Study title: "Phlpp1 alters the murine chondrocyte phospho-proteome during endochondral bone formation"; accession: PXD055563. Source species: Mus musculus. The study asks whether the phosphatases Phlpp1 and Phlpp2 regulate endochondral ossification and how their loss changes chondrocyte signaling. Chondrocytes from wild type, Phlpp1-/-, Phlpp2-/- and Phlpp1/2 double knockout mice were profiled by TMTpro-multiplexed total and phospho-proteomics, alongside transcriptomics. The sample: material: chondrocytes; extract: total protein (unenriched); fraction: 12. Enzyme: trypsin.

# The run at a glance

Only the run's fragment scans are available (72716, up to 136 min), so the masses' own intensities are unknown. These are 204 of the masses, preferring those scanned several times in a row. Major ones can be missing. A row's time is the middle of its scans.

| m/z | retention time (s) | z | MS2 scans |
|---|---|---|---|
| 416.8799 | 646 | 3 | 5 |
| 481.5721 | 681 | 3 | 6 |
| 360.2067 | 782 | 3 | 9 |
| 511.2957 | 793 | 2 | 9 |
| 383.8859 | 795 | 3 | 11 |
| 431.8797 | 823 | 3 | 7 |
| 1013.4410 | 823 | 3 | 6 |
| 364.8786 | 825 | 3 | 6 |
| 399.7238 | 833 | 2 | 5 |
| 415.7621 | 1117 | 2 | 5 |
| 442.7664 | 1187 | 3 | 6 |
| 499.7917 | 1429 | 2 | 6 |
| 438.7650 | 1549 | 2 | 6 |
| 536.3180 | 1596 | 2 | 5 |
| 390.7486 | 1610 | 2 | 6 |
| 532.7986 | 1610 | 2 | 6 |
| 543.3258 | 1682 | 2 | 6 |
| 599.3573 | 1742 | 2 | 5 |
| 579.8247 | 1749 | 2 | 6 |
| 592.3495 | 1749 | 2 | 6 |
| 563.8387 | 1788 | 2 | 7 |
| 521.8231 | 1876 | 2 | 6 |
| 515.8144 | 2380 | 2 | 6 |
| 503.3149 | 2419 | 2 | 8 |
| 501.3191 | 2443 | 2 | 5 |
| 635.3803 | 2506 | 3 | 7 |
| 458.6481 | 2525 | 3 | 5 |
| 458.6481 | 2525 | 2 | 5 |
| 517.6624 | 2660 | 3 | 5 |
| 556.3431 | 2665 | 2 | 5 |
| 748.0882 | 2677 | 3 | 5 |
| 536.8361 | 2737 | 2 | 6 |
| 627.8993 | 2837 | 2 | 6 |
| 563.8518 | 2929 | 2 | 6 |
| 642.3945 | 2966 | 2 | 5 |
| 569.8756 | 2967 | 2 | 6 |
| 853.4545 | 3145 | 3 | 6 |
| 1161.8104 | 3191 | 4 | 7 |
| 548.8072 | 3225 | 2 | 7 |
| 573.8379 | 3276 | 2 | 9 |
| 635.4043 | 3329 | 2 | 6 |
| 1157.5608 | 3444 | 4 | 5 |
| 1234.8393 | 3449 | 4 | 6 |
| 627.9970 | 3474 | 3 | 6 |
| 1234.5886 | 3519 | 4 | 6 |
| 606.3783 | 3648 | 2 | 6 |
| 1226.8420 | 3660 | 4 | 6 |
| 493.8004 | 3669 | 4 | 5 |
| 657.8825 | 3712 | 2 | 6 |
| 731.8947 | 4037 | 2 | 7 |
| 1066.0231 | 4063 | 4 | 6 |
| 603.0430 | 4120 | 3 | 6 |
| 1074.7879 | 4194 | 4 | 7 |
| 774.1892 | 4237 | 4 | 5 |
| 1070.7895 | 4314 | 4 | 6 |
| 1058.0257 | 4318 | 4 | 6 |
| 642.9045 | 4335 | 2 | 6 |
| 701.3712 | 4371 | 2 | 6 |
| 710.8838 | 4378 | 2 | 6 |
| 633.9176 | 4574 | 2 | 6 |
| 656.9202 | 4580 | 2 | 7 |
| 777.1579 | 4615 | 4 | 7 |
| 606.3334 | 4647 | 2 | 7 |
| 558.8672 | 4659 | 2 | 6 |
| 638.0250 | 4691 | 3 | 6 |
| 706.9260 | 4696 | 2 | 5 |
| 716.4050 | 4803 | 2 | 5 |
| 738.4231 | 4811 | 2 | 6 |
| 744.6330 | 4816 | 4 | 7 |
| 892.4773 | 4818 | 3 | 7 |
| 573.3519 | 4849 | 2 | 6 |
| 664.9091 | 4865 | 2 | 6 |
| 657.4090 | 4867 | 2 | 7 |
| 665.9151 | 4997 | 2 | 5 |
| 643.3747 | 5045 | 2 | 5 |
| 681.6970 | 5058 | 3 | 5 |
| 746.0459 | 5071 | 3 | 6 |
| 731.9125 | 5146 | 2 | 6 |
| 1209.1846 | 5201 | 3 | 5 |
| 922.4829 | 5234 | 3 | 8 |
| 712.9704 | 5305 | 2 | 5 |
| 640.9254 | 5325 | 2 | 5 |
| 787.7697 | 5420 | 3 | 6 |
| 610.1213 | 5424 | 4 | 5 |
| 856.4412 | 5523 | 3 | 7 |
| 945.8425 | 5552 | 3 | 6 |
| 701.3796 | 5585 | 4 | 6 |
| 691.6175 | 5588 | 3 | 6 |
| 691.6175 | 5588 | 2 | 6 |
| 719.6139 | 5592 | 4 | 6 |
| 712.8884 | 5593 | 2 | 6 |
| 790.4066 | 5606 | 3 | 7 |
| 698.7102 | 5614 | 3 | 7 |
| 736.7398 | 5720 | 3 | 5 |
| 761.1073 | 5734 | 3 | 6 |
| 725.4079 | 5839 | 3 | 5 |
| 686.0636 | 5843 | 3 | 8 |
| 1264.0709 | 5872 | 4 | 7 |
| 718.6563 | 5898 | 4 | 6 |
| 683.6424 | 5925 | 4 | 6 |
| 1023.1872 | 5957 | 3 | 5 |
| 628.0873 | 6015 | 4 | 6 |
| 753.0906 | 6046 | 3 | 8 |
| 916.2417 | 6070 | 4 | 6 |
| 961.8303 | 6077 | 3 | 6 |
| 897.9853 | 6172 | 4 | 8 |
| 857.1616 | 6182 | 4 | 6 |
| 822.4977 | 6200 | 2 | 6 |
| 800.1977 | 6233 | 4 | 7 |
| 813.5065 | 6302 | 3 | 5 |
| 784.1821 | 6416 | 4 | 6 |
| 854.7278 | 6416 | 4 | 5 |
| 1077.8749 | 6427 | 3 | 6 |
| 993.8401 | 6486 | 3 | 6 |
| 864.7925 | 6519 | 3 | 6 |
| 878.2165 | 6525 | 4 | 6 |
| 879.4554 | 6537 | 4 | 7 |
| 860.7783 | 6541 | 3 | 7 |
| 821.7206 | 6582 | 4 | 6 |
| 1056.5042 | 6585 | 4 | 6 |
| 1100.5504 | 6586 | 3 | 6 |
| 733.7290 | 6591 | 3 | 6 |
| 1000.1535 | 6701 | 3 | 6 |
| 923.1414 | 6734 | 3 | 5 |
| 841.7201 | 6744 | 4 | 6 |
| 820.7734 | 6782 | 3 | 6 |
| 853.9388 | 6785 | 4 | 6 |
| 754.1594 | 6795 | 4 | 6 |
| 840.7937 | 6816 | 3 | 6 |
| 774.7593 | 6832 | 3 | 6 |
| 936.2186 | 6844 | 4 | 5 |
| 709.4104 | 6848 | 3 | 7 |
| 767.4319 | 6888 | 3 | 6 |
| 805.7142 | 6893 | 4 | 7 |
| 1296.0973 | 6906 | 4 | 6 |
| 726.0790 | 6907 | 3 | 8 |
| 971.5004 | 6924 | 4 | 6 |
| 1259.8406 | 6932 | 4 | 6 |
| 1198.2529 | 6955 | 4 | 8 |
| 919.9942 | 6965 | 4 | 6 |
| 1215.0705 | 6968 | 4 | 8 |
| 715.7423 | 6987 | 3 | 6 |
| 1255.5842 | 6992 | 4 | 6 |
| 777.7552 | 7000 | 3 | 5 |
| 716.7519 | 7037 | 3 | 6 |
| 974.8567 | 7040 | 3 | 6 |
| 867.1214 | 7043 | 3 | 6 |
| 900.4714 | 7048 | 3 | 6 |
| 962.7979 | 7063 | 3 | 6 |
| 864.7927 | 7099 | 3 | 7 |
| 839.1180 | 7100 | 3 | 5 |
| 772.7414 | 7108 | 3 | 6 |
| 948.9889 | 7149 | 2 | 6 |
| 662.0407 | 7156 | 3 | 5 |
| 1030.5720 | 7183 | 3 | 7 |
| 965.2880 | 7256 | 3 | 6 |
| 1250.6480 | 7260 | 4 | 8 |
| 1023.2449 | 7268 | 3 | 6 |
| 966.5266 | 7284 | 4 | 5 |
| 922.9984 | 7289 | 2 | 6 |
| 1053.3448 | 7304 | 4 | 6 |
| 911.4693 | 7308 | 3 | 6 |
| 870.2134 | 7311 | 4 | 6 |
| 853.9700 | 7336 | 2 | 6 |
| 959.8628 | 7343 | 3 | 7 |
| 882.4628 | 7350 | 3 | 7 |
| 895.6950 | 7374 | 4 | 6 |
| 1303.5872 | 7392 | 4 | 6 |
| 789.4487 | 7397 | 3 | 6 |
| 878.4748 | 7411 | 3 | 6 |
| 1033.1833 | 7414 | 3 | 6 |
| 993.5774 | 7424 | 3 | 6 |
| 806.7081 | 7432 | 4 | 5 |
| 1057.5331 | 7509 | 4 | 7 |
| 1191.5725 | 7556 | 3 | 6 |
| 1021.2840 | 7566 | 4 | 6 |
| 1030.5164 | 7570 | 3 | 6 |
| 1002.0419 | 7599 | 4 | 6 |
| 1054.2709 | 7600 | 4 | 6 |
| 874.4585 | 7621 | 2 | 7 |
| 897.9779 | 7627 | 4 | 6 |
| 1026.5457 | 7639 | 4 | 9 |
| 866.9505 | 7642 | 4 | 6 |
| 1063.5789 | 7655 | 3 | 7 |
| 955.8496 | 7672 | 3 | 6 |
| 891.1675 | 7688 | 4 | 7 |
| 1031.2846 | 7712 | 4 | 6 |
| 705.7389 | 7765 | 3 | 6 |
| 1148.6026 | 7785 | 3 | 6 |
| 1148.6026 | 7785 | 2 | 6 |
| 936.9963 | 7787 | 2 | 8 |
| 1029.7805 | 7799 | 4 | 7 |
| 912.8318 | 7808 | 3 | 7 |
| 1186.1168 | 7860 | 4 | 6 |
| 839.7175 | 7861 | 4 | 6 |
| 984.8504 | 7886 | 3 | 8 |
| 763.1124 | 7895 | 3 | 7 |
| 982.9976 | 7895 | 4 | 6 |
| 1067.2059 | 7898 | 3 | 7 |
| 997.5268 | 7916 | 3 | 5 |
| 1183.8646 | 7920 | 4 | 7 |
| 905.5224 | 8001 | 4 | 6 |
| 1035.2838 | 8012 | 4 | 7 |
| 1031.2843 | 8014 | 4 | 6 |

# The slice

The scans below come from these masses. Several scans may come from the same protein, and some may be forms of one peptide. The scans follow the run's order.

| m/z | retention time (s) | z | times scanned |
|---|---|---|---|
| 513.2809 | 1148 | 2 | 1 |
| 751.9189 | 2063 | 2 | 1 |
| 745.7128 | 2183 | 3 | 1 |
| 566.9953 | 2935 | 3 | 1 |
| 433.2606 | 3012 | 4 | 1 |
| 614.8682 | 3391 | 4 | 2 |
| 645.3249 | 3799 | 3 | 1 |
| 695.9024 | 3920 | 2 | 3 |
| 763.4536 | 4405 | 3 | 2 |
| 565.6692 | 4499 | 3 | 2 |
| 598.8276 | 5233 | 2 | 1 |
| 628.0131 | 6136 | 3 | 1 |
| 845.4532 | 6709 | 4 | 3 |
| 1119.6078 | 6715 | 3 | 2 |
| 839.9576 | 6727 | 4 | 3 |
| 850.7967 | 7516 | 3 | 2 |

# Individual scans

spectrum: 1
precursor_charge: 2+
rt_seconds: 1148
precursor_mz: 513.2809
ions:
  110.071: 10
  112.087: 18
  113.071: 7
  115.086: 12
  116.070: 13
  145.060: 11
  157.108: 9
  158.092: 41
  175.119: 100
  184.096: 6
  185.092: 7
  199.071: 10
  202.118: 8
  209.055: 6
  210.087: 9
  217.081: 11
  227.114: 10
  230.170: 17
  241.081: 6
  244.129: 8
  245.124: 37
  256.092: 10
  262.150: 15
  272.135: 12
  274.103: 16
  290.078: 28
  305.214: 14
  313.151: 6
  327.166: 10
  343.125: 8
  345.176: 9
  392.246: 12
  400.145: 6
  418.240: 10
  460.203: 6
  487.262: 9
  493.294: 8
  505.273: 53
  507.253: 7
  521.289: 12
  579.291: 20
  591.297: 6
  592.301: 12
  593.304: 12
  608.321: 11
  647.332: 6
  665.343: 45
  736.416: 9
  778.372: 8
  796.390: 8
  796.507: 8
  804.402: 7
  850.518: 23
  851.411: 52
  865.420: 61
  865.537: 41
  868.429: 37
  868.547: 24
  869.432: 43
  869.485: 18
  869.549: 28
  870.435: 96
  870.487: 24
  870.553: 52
First choice: [TMTpro]-SESGVSR
Reliability: very high, 99%
Runners-up: none found
Peak annotations: 112.087 is immonium R-NH3, 157.108 is y1-H2O, 158.092 is y1-NH3, 175.119 is y1, 244.129 is internal SGV, 245.124 is y2-NH3, 256.092 is internal ESG-H2O, 262.150 is y2, 274.103 is internal ESG, 305.214 is tag ion, 392.246 is b1, 418.240 is y4, 487.262 is y5-H2O, 493.294 is a2, 505.273 is y5, 521.289 is b2, 608.321 is b3, 647.332 is b4-H2O, 665.343 is b4

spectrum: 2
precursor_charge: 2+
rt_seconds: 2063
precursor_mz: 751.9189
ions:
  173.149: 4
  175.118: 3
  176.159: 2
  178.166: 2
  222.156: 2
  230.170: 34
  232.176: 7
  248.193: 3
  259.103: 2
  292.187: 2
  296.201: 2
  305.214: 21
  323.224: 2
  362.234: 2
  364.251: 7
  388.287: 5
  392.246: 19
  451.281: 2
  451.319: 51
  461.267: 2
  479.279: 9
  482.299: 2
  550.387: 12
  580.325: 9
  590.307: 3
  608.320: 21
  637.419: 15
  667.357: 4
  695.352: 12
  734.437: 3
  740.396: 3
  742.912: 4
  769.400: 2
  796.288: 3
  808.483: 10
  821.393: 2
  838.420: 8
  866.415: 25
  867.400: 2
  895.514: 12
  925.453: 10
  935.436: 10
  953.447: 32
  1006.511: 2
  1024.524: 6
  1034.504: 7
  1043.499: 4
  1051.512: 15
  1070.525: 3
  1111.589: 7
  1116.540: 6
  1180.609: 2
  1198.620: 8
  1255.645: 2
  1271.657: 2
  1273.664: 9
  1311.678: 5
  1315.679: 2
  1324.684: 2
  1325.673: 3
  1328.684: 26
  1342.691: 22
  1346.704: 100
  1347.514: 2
First choice: [TMTpro]-SSESGNSVK[TMTpro]
Reliability: very high, 99%
Runners-up: none found
Peak annotations: 259.103 is internal SGN, 305.214 is tag ion, 364.251 is a1, 392.246 is b1, 451.281 is a2, 451.319 is y1, 461.267 is b2-H2O, 479.279 is b2, 550.387 is y2, 580.325 is a3, 590.307 is b3-H2O, 608.320 is b3, 637.419 is y3, 667.357 is a4, 695.352 is b4, 734.437 is y4-NH3, 742.912 is prec-H2O²⁺, 808.483 is y5, 838.420 is a6, 866.415 is b6, 895.514 is y6, 925.453 is a7, 935.436 is b7-H2O, 953.447 is b7, 1034.504 is b8-H2O, 1111.589 is y8

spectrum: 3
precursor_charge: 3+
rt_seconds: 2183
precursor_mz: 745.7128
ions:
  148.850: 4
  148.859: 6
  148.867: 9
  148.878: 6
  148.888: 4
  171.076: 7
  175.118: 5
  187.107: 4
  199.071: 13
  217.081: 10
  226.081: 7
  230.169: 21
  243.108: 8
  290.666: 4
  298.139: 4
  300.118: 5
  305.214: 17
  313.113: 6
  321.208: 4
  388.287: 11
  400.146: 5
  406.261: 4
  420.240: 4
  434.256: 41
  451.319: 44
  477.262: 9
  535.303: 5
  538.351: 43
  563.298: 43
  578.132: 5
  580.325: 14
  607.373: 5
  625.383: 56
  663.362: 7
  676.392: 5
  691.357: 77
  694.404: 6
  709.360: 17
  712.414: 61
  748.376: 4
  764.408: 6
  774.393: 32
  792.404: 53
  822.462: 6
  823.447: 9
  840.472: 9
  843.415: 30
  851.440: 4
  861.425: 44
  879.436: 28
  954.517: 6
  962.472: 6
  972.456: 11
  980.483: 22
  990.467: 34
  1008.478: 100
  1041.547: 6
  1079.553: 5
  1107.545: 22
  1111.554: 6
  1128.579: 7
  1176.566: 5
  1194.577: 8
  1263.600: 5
First choice: [TMTpro]-EEQTSEVSSNQSSSK[TMTpro]
Reliability: very high, 99%
Runners-up: none found
Peak annotations: 187.107 is internal VS, 199.071 is internal SE-H2O, 217.081 is internal SE, 243.108 is internal NQ, 305.214 is tag ion, 406.261 is a1, 434.256 is b1, 451.319 is y1, 535.303 is a2, 538.351 is y2, 563.298 is b2, 607.373 is y3-H2O, 625.383 is y3, 663.362 is a3, 691.357 is b3, 694.404 is y4-H2O, 712.414 is y4, 764.408 is a4, 774.393 is b4-H2O, 792.404 is b4, 822.462 is y5-H2O, 823.447 is y5-NH3, 840.472 is y5, 851.440 is a5, 861.425 is b5-H2O, 879.436 is b5, 954.517 is y6, 980.483 is a6, 990.467 is b6-H2O, 1008.478 is b6, 1041.547 is y7, 1079.553 is a7, 1107.545 is b7, 1111.554 is y8-NH3, 1128.579 is y8, 1176.566 is b8-H2O, 1194.577 is b8, 1263.600 is b9-H2O

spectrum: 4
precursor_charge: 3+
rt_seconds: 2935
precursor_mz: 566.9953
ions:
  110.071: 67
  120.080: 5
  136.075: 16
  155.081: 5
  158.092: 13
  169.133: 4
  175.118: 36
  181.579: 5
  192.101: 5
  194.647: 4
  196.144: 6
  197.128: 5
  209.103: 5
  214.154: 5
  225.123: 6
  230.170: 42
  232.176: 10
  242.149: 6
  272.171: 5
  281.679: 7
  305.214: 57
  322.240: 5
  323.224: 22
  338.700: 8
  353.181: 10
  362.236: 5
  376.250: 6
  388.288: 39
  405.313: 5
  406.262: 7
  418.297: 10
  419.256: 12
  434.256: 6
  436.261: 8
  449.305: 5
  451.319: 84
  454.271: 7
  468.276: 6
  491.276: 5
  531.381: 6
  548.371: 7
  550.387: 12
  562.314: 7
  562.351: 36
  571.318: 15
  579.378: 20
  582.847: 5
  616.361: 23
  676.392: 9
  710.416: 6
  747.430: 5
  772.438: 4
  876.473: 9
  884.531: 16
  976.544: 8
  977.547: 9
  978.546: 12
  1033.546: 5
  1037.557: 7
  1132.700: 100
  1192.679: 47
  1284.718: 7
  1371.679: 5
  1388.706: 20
First choice: K[TMTpro]ENAELMQK[TMTpro]
Reliability: high, 90%
Runners-up: none found
Peak annotations: 281.679 is b2²⁺, 305.214 is tag ion, 338.700 is b3²⁺, 405.313 is a1, 451.319 is y1, 562.351 is b2, 579.378 is y2, 676.392 is b3, 710.416 is y3, 747.430 is b4, 876.473 is b5

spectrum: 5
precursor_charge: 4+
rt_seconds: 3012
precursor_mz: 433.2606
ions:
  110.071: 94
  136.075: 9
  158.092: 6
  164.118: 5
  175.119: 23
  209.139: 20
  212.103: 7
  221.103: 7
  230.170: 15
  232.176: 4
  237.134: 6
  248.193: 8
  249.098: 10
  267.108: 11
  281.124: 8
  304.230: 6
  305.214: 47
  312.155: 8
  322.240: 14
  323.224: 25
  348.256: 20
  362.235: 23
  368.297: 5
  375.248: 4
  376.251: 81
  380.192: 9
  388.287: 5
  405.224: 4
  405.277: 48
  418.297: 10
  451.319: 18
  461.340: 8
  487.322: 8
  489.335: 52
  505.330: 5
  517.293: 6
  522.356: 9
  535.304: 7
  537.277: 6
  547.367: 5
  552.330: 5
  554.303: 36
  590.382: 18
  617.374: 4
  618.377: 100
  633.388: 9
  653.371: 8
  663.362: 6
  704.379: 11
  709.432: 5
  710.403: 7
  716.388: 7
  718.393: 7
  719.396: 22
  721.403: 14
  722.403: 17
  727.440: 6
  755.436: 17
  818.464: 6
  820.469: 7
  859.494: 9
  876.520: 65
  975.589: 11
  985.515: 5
First choice: none found

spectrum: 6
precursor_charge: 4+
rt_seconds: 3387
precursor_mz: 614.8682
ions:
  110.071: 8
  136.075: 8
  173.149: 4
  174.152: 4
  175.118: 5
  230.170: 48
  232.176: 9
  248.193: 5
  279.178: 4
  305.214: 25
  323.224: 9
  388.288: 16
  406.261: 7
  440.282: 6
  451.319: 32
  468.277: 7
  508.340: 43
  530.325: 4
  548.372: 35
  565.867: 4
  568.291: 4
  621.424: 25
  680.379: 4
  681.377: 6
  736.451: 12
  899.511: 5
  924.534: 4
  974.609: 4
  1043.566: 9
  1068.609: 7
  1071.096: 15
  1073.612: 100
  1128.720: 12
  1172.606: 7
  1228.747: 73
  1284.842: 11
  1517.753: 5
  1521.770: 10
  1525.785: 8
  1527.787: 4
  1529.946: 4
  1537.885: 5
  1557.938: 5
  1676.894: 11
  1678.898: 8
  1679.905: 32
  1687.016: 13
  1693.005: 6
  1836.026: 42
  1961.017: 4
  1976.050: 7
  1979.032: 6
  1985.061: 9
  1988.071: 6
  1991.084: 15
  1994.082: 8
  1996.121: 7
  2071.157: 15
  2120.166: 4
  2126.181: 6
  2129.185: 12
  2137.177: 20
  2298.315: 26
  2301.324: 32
First choice: [TMTpro]-K[TMTpro]K[TMTpro]DEGSYDLGK[TMTpro]
Reliability: very high, 99%
Runners-up: none found
Peak annotations: 136.075 is immonium Y, 305.214 is tag ion, 451.319 is y1, 508.340 is y2, 621.424 is y3, 736.451 is y4, 899.511 is y5, 1043.566 is y7, 1172.606 is y8, 1284.842 is b3, 1529.946 is a6, 1557.938 is b6, 1836.026 is b8

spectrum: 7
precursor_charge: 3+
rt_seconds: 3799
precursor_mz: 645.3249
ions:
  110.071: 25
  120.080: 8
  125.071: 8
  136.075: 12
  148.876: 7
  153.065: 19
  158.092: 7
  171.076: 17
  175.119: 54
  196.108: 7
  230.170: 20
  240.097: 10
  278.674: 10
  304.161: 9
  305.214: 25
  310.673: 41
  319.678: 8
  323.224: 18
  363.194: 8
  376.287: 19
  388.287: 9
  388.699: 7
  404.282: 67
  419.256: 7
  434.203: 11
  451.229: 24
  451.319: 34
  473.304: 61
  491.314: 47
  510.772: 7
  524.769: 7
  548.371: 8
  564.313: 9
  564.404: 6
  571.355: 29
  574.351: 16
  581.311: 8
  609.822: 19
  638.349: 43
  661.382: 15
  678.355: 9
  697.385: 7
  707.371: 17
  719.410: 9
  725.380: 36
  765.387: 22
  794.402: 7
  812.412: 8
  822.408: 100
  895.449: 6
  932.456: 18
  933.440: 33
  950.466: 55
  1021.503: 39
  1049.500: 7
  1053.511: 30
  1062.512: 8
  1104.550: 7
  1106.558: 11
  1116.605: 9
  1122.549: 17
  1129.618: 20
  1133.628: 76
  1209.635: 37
First choice: [TMTpro]-VSM[Oxidation]SSTAQGSNIFER
Reliability: very high, 99%
Runners-up: none found
Peak annotations: 120.080 is immonium F, 158.092 is y1-NH3, 175.119 is y1, 304.161 is y2, 305.214 is tag ion, 376.287 is a1, 404.282 is b1, 434.203 is y3-NH3, 451.229 is y3, 473.304 is b2-H2O, 491.314 is b2, 564.313 is y4, 574.351 is b3-CH4SO, 638.349 is b3, 661.382 is b4-CH4SO, 678.355 is y5, 697.385 is a4, 707.371 is b4-H2O, 725.380 is b4, 765.387 is y6, 794.402 is b5-H2O, 812.412 is b5, 822.408 is y7, 895.449 is b6-H2O, 932.456 is y8-H2O, 933.440 is y8-NH3, 950.466 is y8, 1021.503 is y9, 1104.550 is y10-H2O, 1122.549 is y10

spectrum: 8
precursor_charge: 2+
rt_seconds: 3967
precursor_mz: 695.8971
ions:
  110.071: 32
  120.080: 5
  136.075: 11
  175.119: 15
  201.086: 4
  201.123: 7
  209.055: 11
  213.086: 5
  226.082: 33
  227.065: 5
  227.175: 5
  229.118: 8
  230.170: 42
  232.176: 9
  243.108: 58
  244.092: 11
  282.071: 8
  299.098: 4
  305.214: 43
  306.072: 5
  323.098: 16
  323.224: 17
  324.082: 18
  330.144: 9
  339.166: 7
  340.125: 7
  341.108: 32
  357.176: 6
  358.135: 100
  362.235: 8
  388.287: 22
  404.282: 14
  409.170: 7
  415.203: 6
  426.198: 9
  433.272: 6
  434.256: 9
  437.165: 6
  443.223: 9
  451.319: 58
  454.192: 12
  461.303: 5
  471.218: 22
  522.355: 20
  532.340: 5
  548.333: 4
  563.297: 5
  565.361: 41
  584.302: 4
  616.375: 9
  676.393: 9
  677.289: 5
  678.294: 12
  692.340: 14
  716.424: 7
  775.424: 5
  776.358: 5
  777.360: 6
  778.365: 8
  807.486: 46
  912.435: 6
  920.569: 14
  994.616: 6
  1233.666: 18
First choice: NQDLILENK[TMTpro]
Reliability: very high, 99%
Runners-up: none found
Peak annotations: 201.123 is internal DL-CO, 226.082 is b2-NH3, 227.175 is internal LI, 229.118 is internal DL, 243.108 is b2, 244.092 is internal QD, 305.214 is tag ion, 340.125 is b3-H2O, 341.108 is b3-NH3, 357.176 is internal QDL, 358.135 is b3, 443.223 is a4, 451.319 is y1, 454.192 is b4-NH3, 471.218 is b4, 548.333 is y2-NH3, 565.361 is y2, 584.302 is b5, 676.393 is y3-H2O, 807.486 is y4, 920.569 is y5

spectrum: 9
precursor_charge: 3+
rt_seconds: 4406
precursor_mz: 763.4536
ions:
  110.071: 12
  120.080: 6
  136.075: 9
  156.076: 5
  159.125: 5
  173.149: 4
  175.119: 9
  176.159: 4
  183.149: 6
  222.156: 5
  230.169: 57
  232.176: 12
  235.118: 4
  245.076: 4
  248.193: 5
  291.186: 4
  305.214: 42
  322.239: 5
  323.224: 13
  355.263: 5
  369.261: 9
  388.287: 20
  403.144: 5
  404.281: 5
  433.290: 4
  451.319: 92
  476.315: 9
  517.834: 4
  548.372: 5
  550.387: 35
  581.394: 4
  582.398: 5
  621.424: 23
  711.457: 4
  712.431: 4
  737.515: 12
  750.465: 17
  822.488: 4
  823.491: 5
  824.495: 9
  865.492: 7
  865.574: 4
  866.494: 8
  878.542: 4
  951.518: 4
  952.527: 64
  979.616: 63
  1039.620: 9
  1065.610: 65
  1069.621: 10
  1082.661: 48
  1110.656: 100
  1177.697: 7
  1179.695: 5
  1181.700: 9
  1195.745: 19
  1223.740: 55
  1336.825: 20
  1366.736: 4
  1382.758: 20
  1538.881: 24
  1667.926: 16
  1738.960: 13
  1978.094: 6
First choice: [TMTpro]-K[TMTpro]QNMILSDEAVK[TMTpro]
Reliability: very high, 99%
Runners-up: none found
Peak annotations: 245.076 is internal DE, 305.214 is tag ion, 369.261 is b1²⁺, 403.144 is internal SDEA, 433.290 is b2²⁺, 451.319 is y1, 550.387 is y2, 621.424 is y3, 712.431 is b7²⁺, 737.515 is b1, 750.465 is y4, 865.492 is y5, 865.574 is b2, 952.527 is y6, 979.616 is b3, 1065.610 is y7, 1082.661 is a4, 1110.656 is b4, 1195.745 is a5, 1223.740 is b5, 1336.825 is b6, 1538.881 is b8, 1667.926 is b9, 1738.960 is b10

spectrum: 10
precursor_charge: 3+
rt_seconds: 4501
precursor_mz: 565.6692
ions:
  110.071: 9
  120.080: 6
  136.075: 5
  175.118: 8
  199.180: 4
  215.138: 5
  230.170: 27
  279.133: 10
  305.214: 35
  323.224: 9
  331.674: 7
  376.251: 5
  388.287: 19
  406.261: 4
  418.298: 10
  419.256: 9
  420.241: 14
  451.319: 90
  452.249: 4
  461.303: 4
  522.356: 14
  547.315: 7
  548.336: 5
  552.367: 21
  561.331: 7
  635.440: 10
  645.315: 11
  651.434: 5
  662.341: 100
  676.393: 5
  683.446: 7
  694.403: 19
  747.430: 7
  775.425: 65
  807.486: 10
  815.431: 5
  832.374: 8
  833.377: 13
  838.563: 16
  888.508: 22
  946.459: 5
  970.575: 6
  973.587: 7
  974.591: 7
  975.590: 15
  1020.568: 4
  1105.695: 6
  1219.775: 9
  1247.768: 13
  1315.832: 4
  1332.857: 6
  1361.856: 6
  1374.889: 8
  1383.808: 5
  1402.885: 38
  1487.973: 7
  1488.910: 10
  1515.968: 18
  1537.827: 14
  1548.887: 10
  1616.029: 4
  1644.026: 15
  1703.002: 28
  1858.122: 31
Against scan 8, the neutral mass is about 304.21 Da heavier. The peaks in common include that scan's y1 and y4. Shifted by that mass: that scan's b2 to 547.315, b3 to 662.341, b4 to 775.425, b5 to 888.508.
First choice: [TMTpro]-NQDLILENK[TMTpro]
Reliability: very high, 99%
Runners-up: none found
Peak annotations: 305.214 is tag ion, 419.256 is b1, 451.319 is y1, 547.315 is b2, 548.336 is y2-NH3, 645.315 is b3-NH3, 662.341 is b3, 676.393 is y3-H2O, 694.403 is y3, 747.430 is a4, 775.425 is b4, 807.486 is y4, 888.508 is b5

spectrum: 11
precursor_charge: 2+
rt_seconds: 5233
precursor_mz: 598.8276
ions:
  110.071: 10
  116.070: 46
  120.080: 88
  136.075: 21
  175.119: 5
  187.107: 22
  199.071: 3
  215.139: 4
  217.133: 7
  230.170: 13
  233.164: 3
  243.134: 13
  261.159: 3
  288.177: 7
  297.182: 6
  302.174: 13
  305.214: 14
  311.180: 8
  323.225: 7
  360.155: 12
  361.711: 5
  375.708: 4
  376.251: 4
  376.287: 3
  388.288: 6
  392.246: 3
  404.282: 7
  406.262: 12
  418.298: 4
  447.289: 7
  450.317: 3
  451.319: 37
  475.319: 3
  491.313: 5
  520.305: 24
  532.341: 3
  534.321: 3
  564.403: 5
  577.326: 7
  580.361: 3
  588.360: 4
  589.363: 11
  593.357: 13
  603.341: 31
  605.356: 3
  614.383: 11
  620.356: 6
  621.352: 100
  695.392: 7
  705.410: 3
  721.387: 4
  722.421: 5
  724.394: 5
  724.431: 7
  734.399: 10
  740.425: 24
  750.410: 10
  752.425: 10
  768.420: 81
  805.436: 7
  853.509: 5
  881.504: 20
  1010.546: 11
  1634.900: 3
First choice: [TMTpro]-TNTFLEAP
Reliability: very high, 99%
Runners-up: none found
Peak annotations: 116.070 is y1, 120.080 is immonium F, 187.107 is y2, 215.139 is internal LE-CO, 233.164 is internal FL-CO, 243.134 is internal LE, 261.159 is internal FL, 305.214 is tag ion, 406.262 is b1, 520.305 is b2, 593.357 is a3, 603.341 is b3-H2O, 621.352 is b3, 740.425 is a4, 750.410 is b4-H2O, 768.420 is b4, 853.509 is a5, 881.504 is b5, 1010.546 is b6

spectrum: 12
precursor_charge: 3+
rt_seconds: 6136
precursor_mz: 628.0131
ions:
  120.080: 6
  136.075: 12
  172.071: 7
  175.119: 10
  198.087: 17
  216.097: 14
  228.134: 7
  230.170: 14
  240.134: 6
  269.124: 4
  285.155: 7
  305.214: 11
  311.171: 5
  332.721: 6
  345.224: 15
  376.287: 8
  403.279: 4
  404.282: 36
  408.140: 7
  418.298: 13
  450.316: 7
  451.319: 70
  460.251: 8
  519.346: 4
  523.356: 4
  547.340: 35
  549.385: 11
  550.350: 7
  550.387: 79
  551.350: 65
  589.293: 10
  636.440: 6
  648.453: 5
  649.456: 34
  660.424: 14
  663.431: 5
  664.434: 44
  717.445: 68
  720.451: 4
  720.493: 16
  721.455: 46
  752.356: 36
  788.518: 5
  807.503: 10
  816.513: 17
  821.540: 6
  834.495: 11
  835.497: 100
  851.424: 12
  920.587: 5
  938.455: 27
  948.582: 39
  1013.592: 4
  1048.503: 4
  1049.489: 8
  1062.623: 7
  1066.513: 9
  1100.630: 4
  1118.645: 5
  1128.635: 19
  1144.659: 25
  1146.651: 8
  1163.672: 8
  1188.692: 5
First choice: [TMTpro]-LEIGVQSVYEDVAR
Reliability: very high, 99%
Runners-up: none found
Peak annotations: 136.075 is immonium Y, 175.119 is y1, 285.155 is internal GVQ, 305.214 is tag ion, 345.224 is y3, 408.140 is internal YED, 418.298 is b1, 460.251 is y4, 519.346 is a2, 547.340 is b2, 589.293 is y5, 660.424 is b3, 717.445 is b4, 752.356 is y6, 788.518 is a5, 816.513 is b5, 851.424 is y7, 938.455 is y8, 1013.592 is b7-H2O, 1048.503 is y9-H2O, 1049.489 is y9-NH3, 1066.513 is y9

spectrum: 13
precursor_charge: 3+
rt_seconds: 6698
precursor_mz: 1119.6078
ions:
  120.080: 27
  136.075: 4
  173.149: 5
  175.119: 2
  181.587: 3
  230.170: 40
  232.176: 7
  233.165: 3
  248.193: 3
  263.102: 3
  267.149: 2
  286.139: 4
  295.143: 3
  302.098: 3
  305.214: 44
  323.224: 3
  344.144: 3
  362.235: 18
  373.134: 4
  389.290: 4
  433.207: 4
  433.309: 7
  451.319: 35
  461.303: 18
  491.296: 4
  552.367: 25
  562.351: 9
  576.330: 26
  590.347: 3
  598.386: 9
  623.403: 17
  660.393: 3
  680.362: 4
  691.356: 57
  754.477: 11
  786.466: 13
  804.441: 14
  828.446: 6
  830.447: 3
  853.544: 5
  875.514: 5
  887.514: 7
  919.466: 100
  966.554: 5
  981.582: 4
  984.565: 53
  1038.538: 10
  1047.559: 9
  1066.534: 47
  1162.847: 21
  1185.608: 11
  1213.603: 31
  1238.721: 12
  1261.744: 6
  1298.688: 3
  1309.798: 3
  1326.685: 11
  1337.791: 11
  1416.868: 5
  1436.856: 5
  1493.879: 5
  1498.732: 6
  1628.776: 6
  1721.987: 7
First choice: [TMTpro]-GVDDLDFFIGDEAIEK[TMTpro]PTYATK[TMTpro]
Reliability: very high, 99%
Runners-up: none found
Peak annotations: 120.080 is immonium F, 136.075 is immonium Y, 263.102 is internal DF, 267.149 is internal FF-CO, 286.139 is internal IGD, 295.143 is internal FF, 302.098 is internal GDE, 305.214 is tag ion, 344.144 is internal DDL, 362.235 is b1, 373.134 is internal GDEA, 433.207 is internal FIGD, 433.309 is a2, 451.319 is y1, 461.303 is b2, 552.367 is y2, 562.351 is internal EK[TMTpro], 576.330 is b3, 623.403 is y3, 691.356 is b4, 786.466 is y4, 804.441 is b5, 887.514 is y5, 919.466 is b6, 966.554 is y6-H2O, 984.565 is y6, 1038.538 is a7, 1066.534 is b7, 1185.608 is a8, 1213.603 is b8, 1298.688 is a9, 1326.685 is b9, 1416.868 is y7, 1498.732 is b11

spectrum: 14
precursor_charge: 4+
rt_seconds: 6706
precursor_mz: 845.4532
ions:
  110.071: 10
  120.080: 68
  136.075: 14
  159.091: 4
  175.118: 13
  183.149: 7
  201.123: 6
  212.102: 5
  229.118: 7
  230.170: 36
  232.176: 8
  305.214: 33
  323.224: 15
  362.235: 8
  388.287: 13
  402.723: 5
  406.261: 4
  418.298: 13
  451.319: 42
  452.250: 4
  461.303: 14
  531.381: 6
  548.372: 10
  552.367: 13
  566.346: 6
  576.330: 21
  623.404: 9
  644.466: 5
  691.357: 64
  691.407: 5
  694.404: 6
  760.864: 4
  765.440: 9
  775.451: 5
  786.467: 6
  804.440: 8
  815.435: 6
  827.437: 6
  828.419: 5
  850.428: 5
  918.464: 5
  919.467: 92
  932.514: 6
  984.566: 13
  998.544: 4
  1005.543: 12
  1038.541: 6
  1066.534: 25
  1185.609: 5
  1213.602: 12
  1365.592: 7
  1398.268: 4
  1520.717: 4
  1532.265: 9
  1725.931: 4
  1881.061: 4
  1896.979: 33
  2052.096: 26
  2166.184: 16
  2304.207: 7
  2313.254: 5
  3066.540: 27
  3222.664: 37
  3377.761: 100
Against scan 13, the neutral mass is about 21.98 Da heavier. Shared peaks include that scan's b6, b7, b8, y1, y2, y3, y4 and y6. Moved by the same mass: that scan's b11 to 1520.717.
First choice: [TMTpro]-GVDDLDFFIGDEAIEK[TMTpro]PTYATK[TMTpro] with a sodium ion in place of a proton (+21.982 Da) (unlocalised)
Reliability: high, 90%
Runners-up: none found
Peak annotations: 120.080 is immonium F, 136.075 is immonium Y, 201.123 is internal DL-CO, 229.118 is internal DL, 305.214 is tag ion, 362.235 is b1, 451.319 is y1, 461.303 is b2, 552.367 is y2, 576.330 is b3, 623.404 is y3, 691.357 is b4, 786.467 is y4, 804.440 is b5, 919.467 is b6, 984.566 is y6, 998.544 is y12²⁺, 1038.541 is a7, 1066.534 is b7, 1185.609 is a8, 1213.602 is b8, 1520.717 is b11, 2166.184 is y14, 2313.254 is y15

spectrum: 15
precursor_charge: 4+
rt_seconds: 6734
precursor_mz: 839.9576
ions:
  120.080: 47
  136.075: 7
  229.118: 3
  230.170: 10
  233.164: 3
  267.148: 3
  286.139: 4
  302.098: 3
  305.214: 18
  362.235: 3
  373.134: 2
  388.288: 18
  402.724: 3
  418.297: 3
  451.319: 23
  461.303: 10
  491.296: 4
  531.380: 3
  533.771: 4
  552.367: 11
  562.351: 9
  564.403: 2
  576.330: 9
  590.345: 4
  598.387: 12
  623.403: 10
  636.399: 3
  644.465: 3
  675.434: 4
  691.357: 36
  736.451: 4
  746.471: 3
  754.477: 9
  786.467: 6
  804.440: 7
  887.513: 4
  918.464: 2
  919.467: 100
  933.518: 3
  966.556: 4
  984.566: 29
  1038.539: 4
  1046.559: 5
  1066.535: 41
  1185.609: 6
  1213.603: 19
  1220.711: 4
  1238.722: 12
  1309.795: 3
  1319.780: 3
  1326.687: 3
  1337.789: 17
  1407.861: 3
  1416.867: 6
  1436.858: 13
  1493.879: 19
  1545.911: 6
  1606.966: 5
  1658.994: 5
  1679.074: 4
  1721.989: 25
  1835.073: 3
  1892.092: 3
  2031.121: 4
Same neutral mass as scan 13, in a different charge state. Shared peaks include that scan's b9, y1, y2, y3, y4, y5, y6 and y7.
First choice: [TMTpro]-GVDDLDFFIGDEAIEK[TMTpro]PTYATK[TMTpro]
Reliability: very high, 99%
Runners-up: none found
Peak annotations: 120.080 is immonium F, 136.075 is immonium Y, 229.118 is internal DL, 286.139 is internal IGD, 302.098 is internal GDE, 305.214 is tag ion, 362.235 is b1, 373.134 is internal GDEA, 451.319 is y1, 461.303 is b2, 552.367 is y2, 562.351 is internal EK[TMTpro], 576.330 is b3, 623.403 is y3, 675.434 is internal IEK[TMTpro], 691.357 is b4, 746.471 is internal AIEK[TMTpro], 786.467 is y4, 804.440 is b5, 887.513 is y5, 919.467 is b6, 966.556 is y6-H2O, 984.566 is y6, 1038.539 is a7, 1066.535 is b7, 1185.609 is a8, 1213.603 is b8, 1326.687 is b9, 1416.867 is y7, 1545.911 is y8, 1658.994 is y9, 2031.121 is y13

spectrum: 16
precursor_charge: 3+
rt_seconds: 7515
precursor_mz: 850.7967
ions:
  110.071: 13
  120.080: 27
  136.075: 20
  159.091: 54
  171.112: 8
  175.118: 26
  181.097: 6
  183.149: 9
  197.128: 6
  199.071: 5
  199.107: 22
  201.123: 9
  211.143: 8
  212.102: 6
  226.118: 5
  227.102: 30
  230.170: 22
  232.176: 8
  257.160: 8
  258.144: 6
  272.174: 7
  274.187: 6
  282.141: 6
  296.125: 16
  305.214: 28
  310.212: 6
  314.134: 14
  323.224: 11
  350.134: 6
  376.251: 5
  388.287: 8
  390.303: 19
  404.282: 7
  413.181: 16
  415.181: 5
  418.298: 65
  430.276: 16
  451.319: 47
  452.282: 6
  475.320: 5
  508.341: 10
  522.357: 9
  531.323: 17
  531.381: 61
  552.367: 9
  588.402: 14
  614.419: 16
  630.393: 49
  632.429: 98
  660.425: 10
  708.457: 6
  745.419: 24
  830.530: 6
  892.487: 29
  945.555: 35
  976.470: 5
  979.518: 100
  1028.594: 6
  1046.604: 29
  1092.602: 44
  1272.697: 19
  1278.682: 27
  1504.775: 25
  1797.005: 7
First choice: [TMTpro]-LLTPTDTPEWLSFDVTGVVR
Reliability: very high, 99%
Runners-up: none found
Peak annotations: 120.080 is immonium F, 159.091 is immonium W, 171.112 is internal TP-CO, 175.118 is y1, 181.097 is internal TP-H2O, 199.107 is internal TP, 201.123 is internal LS, 227.102 is internal PE, 257.160 is y2-NH3, 258.144 is internal VTG, 274.187 is y2, 296.125 is internal PTD-H2O, 305.214 is tag ion, 314.134 is internal PTD, 350.134 is internal SFD, 390.303 is a1, 413.181 is internal PEW, 415.181 is internal TPTD, 418.298 is b1, 430.276 is y4, 531.323 is y5, 531.381 is b2, 614.419 is b3-H2O, 630.393 is y6, 632.429 is b3, 745.419 is y7, 830.530 is b5, 892.487 is y8, 945.555 is b6, 979.518 is y9, 1028.594 is b7-H2O, 1046.604 is b7, 1092.602 is y10, 1272.697 is b9, 1278.682 is y11, 1504.775 is y13

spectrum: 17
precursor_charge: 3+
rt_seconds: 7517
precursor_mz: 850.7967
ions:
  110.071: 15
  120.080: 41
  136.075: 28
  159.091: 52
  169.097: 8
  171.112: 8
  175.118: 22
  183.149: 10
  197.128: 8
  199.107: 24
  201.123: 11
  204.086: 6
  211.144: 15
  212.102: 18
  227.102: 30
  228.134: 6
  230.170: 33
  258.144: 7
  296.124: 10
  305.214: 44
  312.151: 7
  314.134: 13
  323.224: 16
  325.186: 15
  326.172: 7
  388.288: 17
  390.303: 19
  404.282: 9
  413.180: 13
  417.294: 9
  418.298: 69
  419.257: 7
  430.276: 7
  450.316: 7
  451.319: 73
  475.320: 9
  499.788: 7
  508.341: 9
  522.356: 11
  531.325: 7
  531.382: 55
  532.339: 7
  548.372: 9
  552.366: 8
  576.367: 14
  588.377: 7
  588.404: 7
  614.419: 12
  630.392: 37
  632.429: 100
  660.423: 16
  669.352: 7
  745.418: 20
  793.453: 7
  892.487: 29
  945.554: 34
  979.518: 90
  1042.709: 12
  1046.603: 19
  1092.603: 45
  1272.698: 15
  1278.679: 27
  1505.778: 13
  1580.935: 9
The same precursor as scan 16 and at about the same time. Recurring here: scan 16's y4, y5, y6, y7, y8, y9, y10 and y11.
First choice: [TMTpro]-LLTPTDTPEWLSFDVTGVVR
Reliability: very high, 99%
Runners-up: none found
Peak annotations: 120.080 is immonium F, 159.091 is immonium W, 171.112 is internal TP-CO, 175.118 is y1, 199.107 is internal TP, 201.123 is internal LS, 227.102 is internal PE, 258.144 is internal VTG, 296.124 is internal PTD-H2O, 305.214 is tag ion, 314.134 is internal PTD, 390.303 is a1, 413.180 is internal PEW, 418.298 is b1, 430.276 is y4, 531.325 is y5, 531.382 is b2, 614.419 is b3-H2O, 630.392 is y6, 632.429 is b3, 745.418 is y7, 892.487 is y8, 945.554 is b6, 979.518 is y9, 1046.603 is b7, 1092.603 is y10, 1272.698 is b9, 1278.679 is y11

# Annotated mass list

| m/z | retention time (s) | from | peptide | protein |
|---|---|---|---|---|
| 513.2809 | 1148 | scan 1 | [TMTpro]-SESGVSR | Trappc12 |
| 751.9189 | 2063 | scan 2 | [TMTpro]-SSESGNSVK[TMTpro] | Psme3ip1 |
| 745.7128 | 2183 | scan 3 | [TMTpro]-EEQTSEVSSNQSSSK[TMTpro] | Trappc12 |
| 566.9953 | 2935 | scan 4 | K[TMTpro]ENAELMQK[TMTpro] | Mia3 |
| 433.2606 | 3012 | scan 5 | no label | - |
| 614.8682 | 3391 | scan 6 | [TMTpro]-K[TMTpro]K[TMTpro]DEGSYDLGK[TMTpro] | Sdc4 |
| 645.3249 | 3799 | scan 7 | [TMTpro]-VSM[Oxidation]SSTAQGSNIFER | Sdc4 |
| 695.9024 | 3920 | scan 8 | NQDLILENK[TMTpro] | Mia3 |
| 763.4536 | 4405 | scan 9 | [TMTpro]-K[TMTpro]QNMILSDEAVK[TMTpro] | Mia3 |
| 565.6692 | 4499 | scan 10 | [TMTpro]-NQDLILENK[TMTpro] | Mia3 |
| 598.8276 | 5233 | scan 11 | [TMTpro]-TNTFLEAP | Psme3ip1 |
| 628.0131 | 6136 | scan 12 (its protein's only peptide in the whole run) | [TMTpro]-LEIGVQSVYEDVAR | Elp3 (or a close relative) (rests on one peptide) |
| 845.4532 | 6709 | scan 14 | [TMTpro]-GVDDLDFFIGDEAIEK[TMTpro]PTYATK[TMTpro] plus a sodium ion in place of a proton (+21.982 Da), site not determined | Actr3 |
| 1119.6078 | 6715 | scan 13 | [TMTpro]-GVDDLDFFIGDEAIEK[TMTpro]PTYATK[TMTpro] | Actr3 |
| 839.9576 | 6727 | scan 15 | [TMTpro]-GVDDLDFFIGDEAIEK[TMTpro]PTYATK[TMTpro] | Actr3 |
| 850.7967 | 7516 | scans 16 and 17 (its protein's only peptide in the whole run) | [TMTpro]-LLTPTDTPEWLSFDVTGVVR | Tgfb1 (rests on one peptide) |

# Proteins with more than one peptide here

- Scans 1 and 3: 2 peptides of Trafficking protein particle complex subunit 12 (Trappc12, Q8K2L8). These scans cover residues 183-197 and 324-330 of its 797 residues.
- Scans 2 and 11: 2 peptides of PSME3-interacting protein (Psme3ip1, Q91WE2). These scans cover residues 160-168 and 247-254 of its 254 residues.
- Scans 4, 8, 9 and 10: 3 peptides of Transport and Golgi organization protein 1 homolog (Mia3, Q8BI84). These scans cover residues 1252-1260, 1280-1291 and 1327-1335 of its 1930 residues.
- Scans 6 and 7: 2 peptides of Syndecan-4 (Sdc4, O35988). These scans cover residues 129-143 and 174-184 of its 198 residues.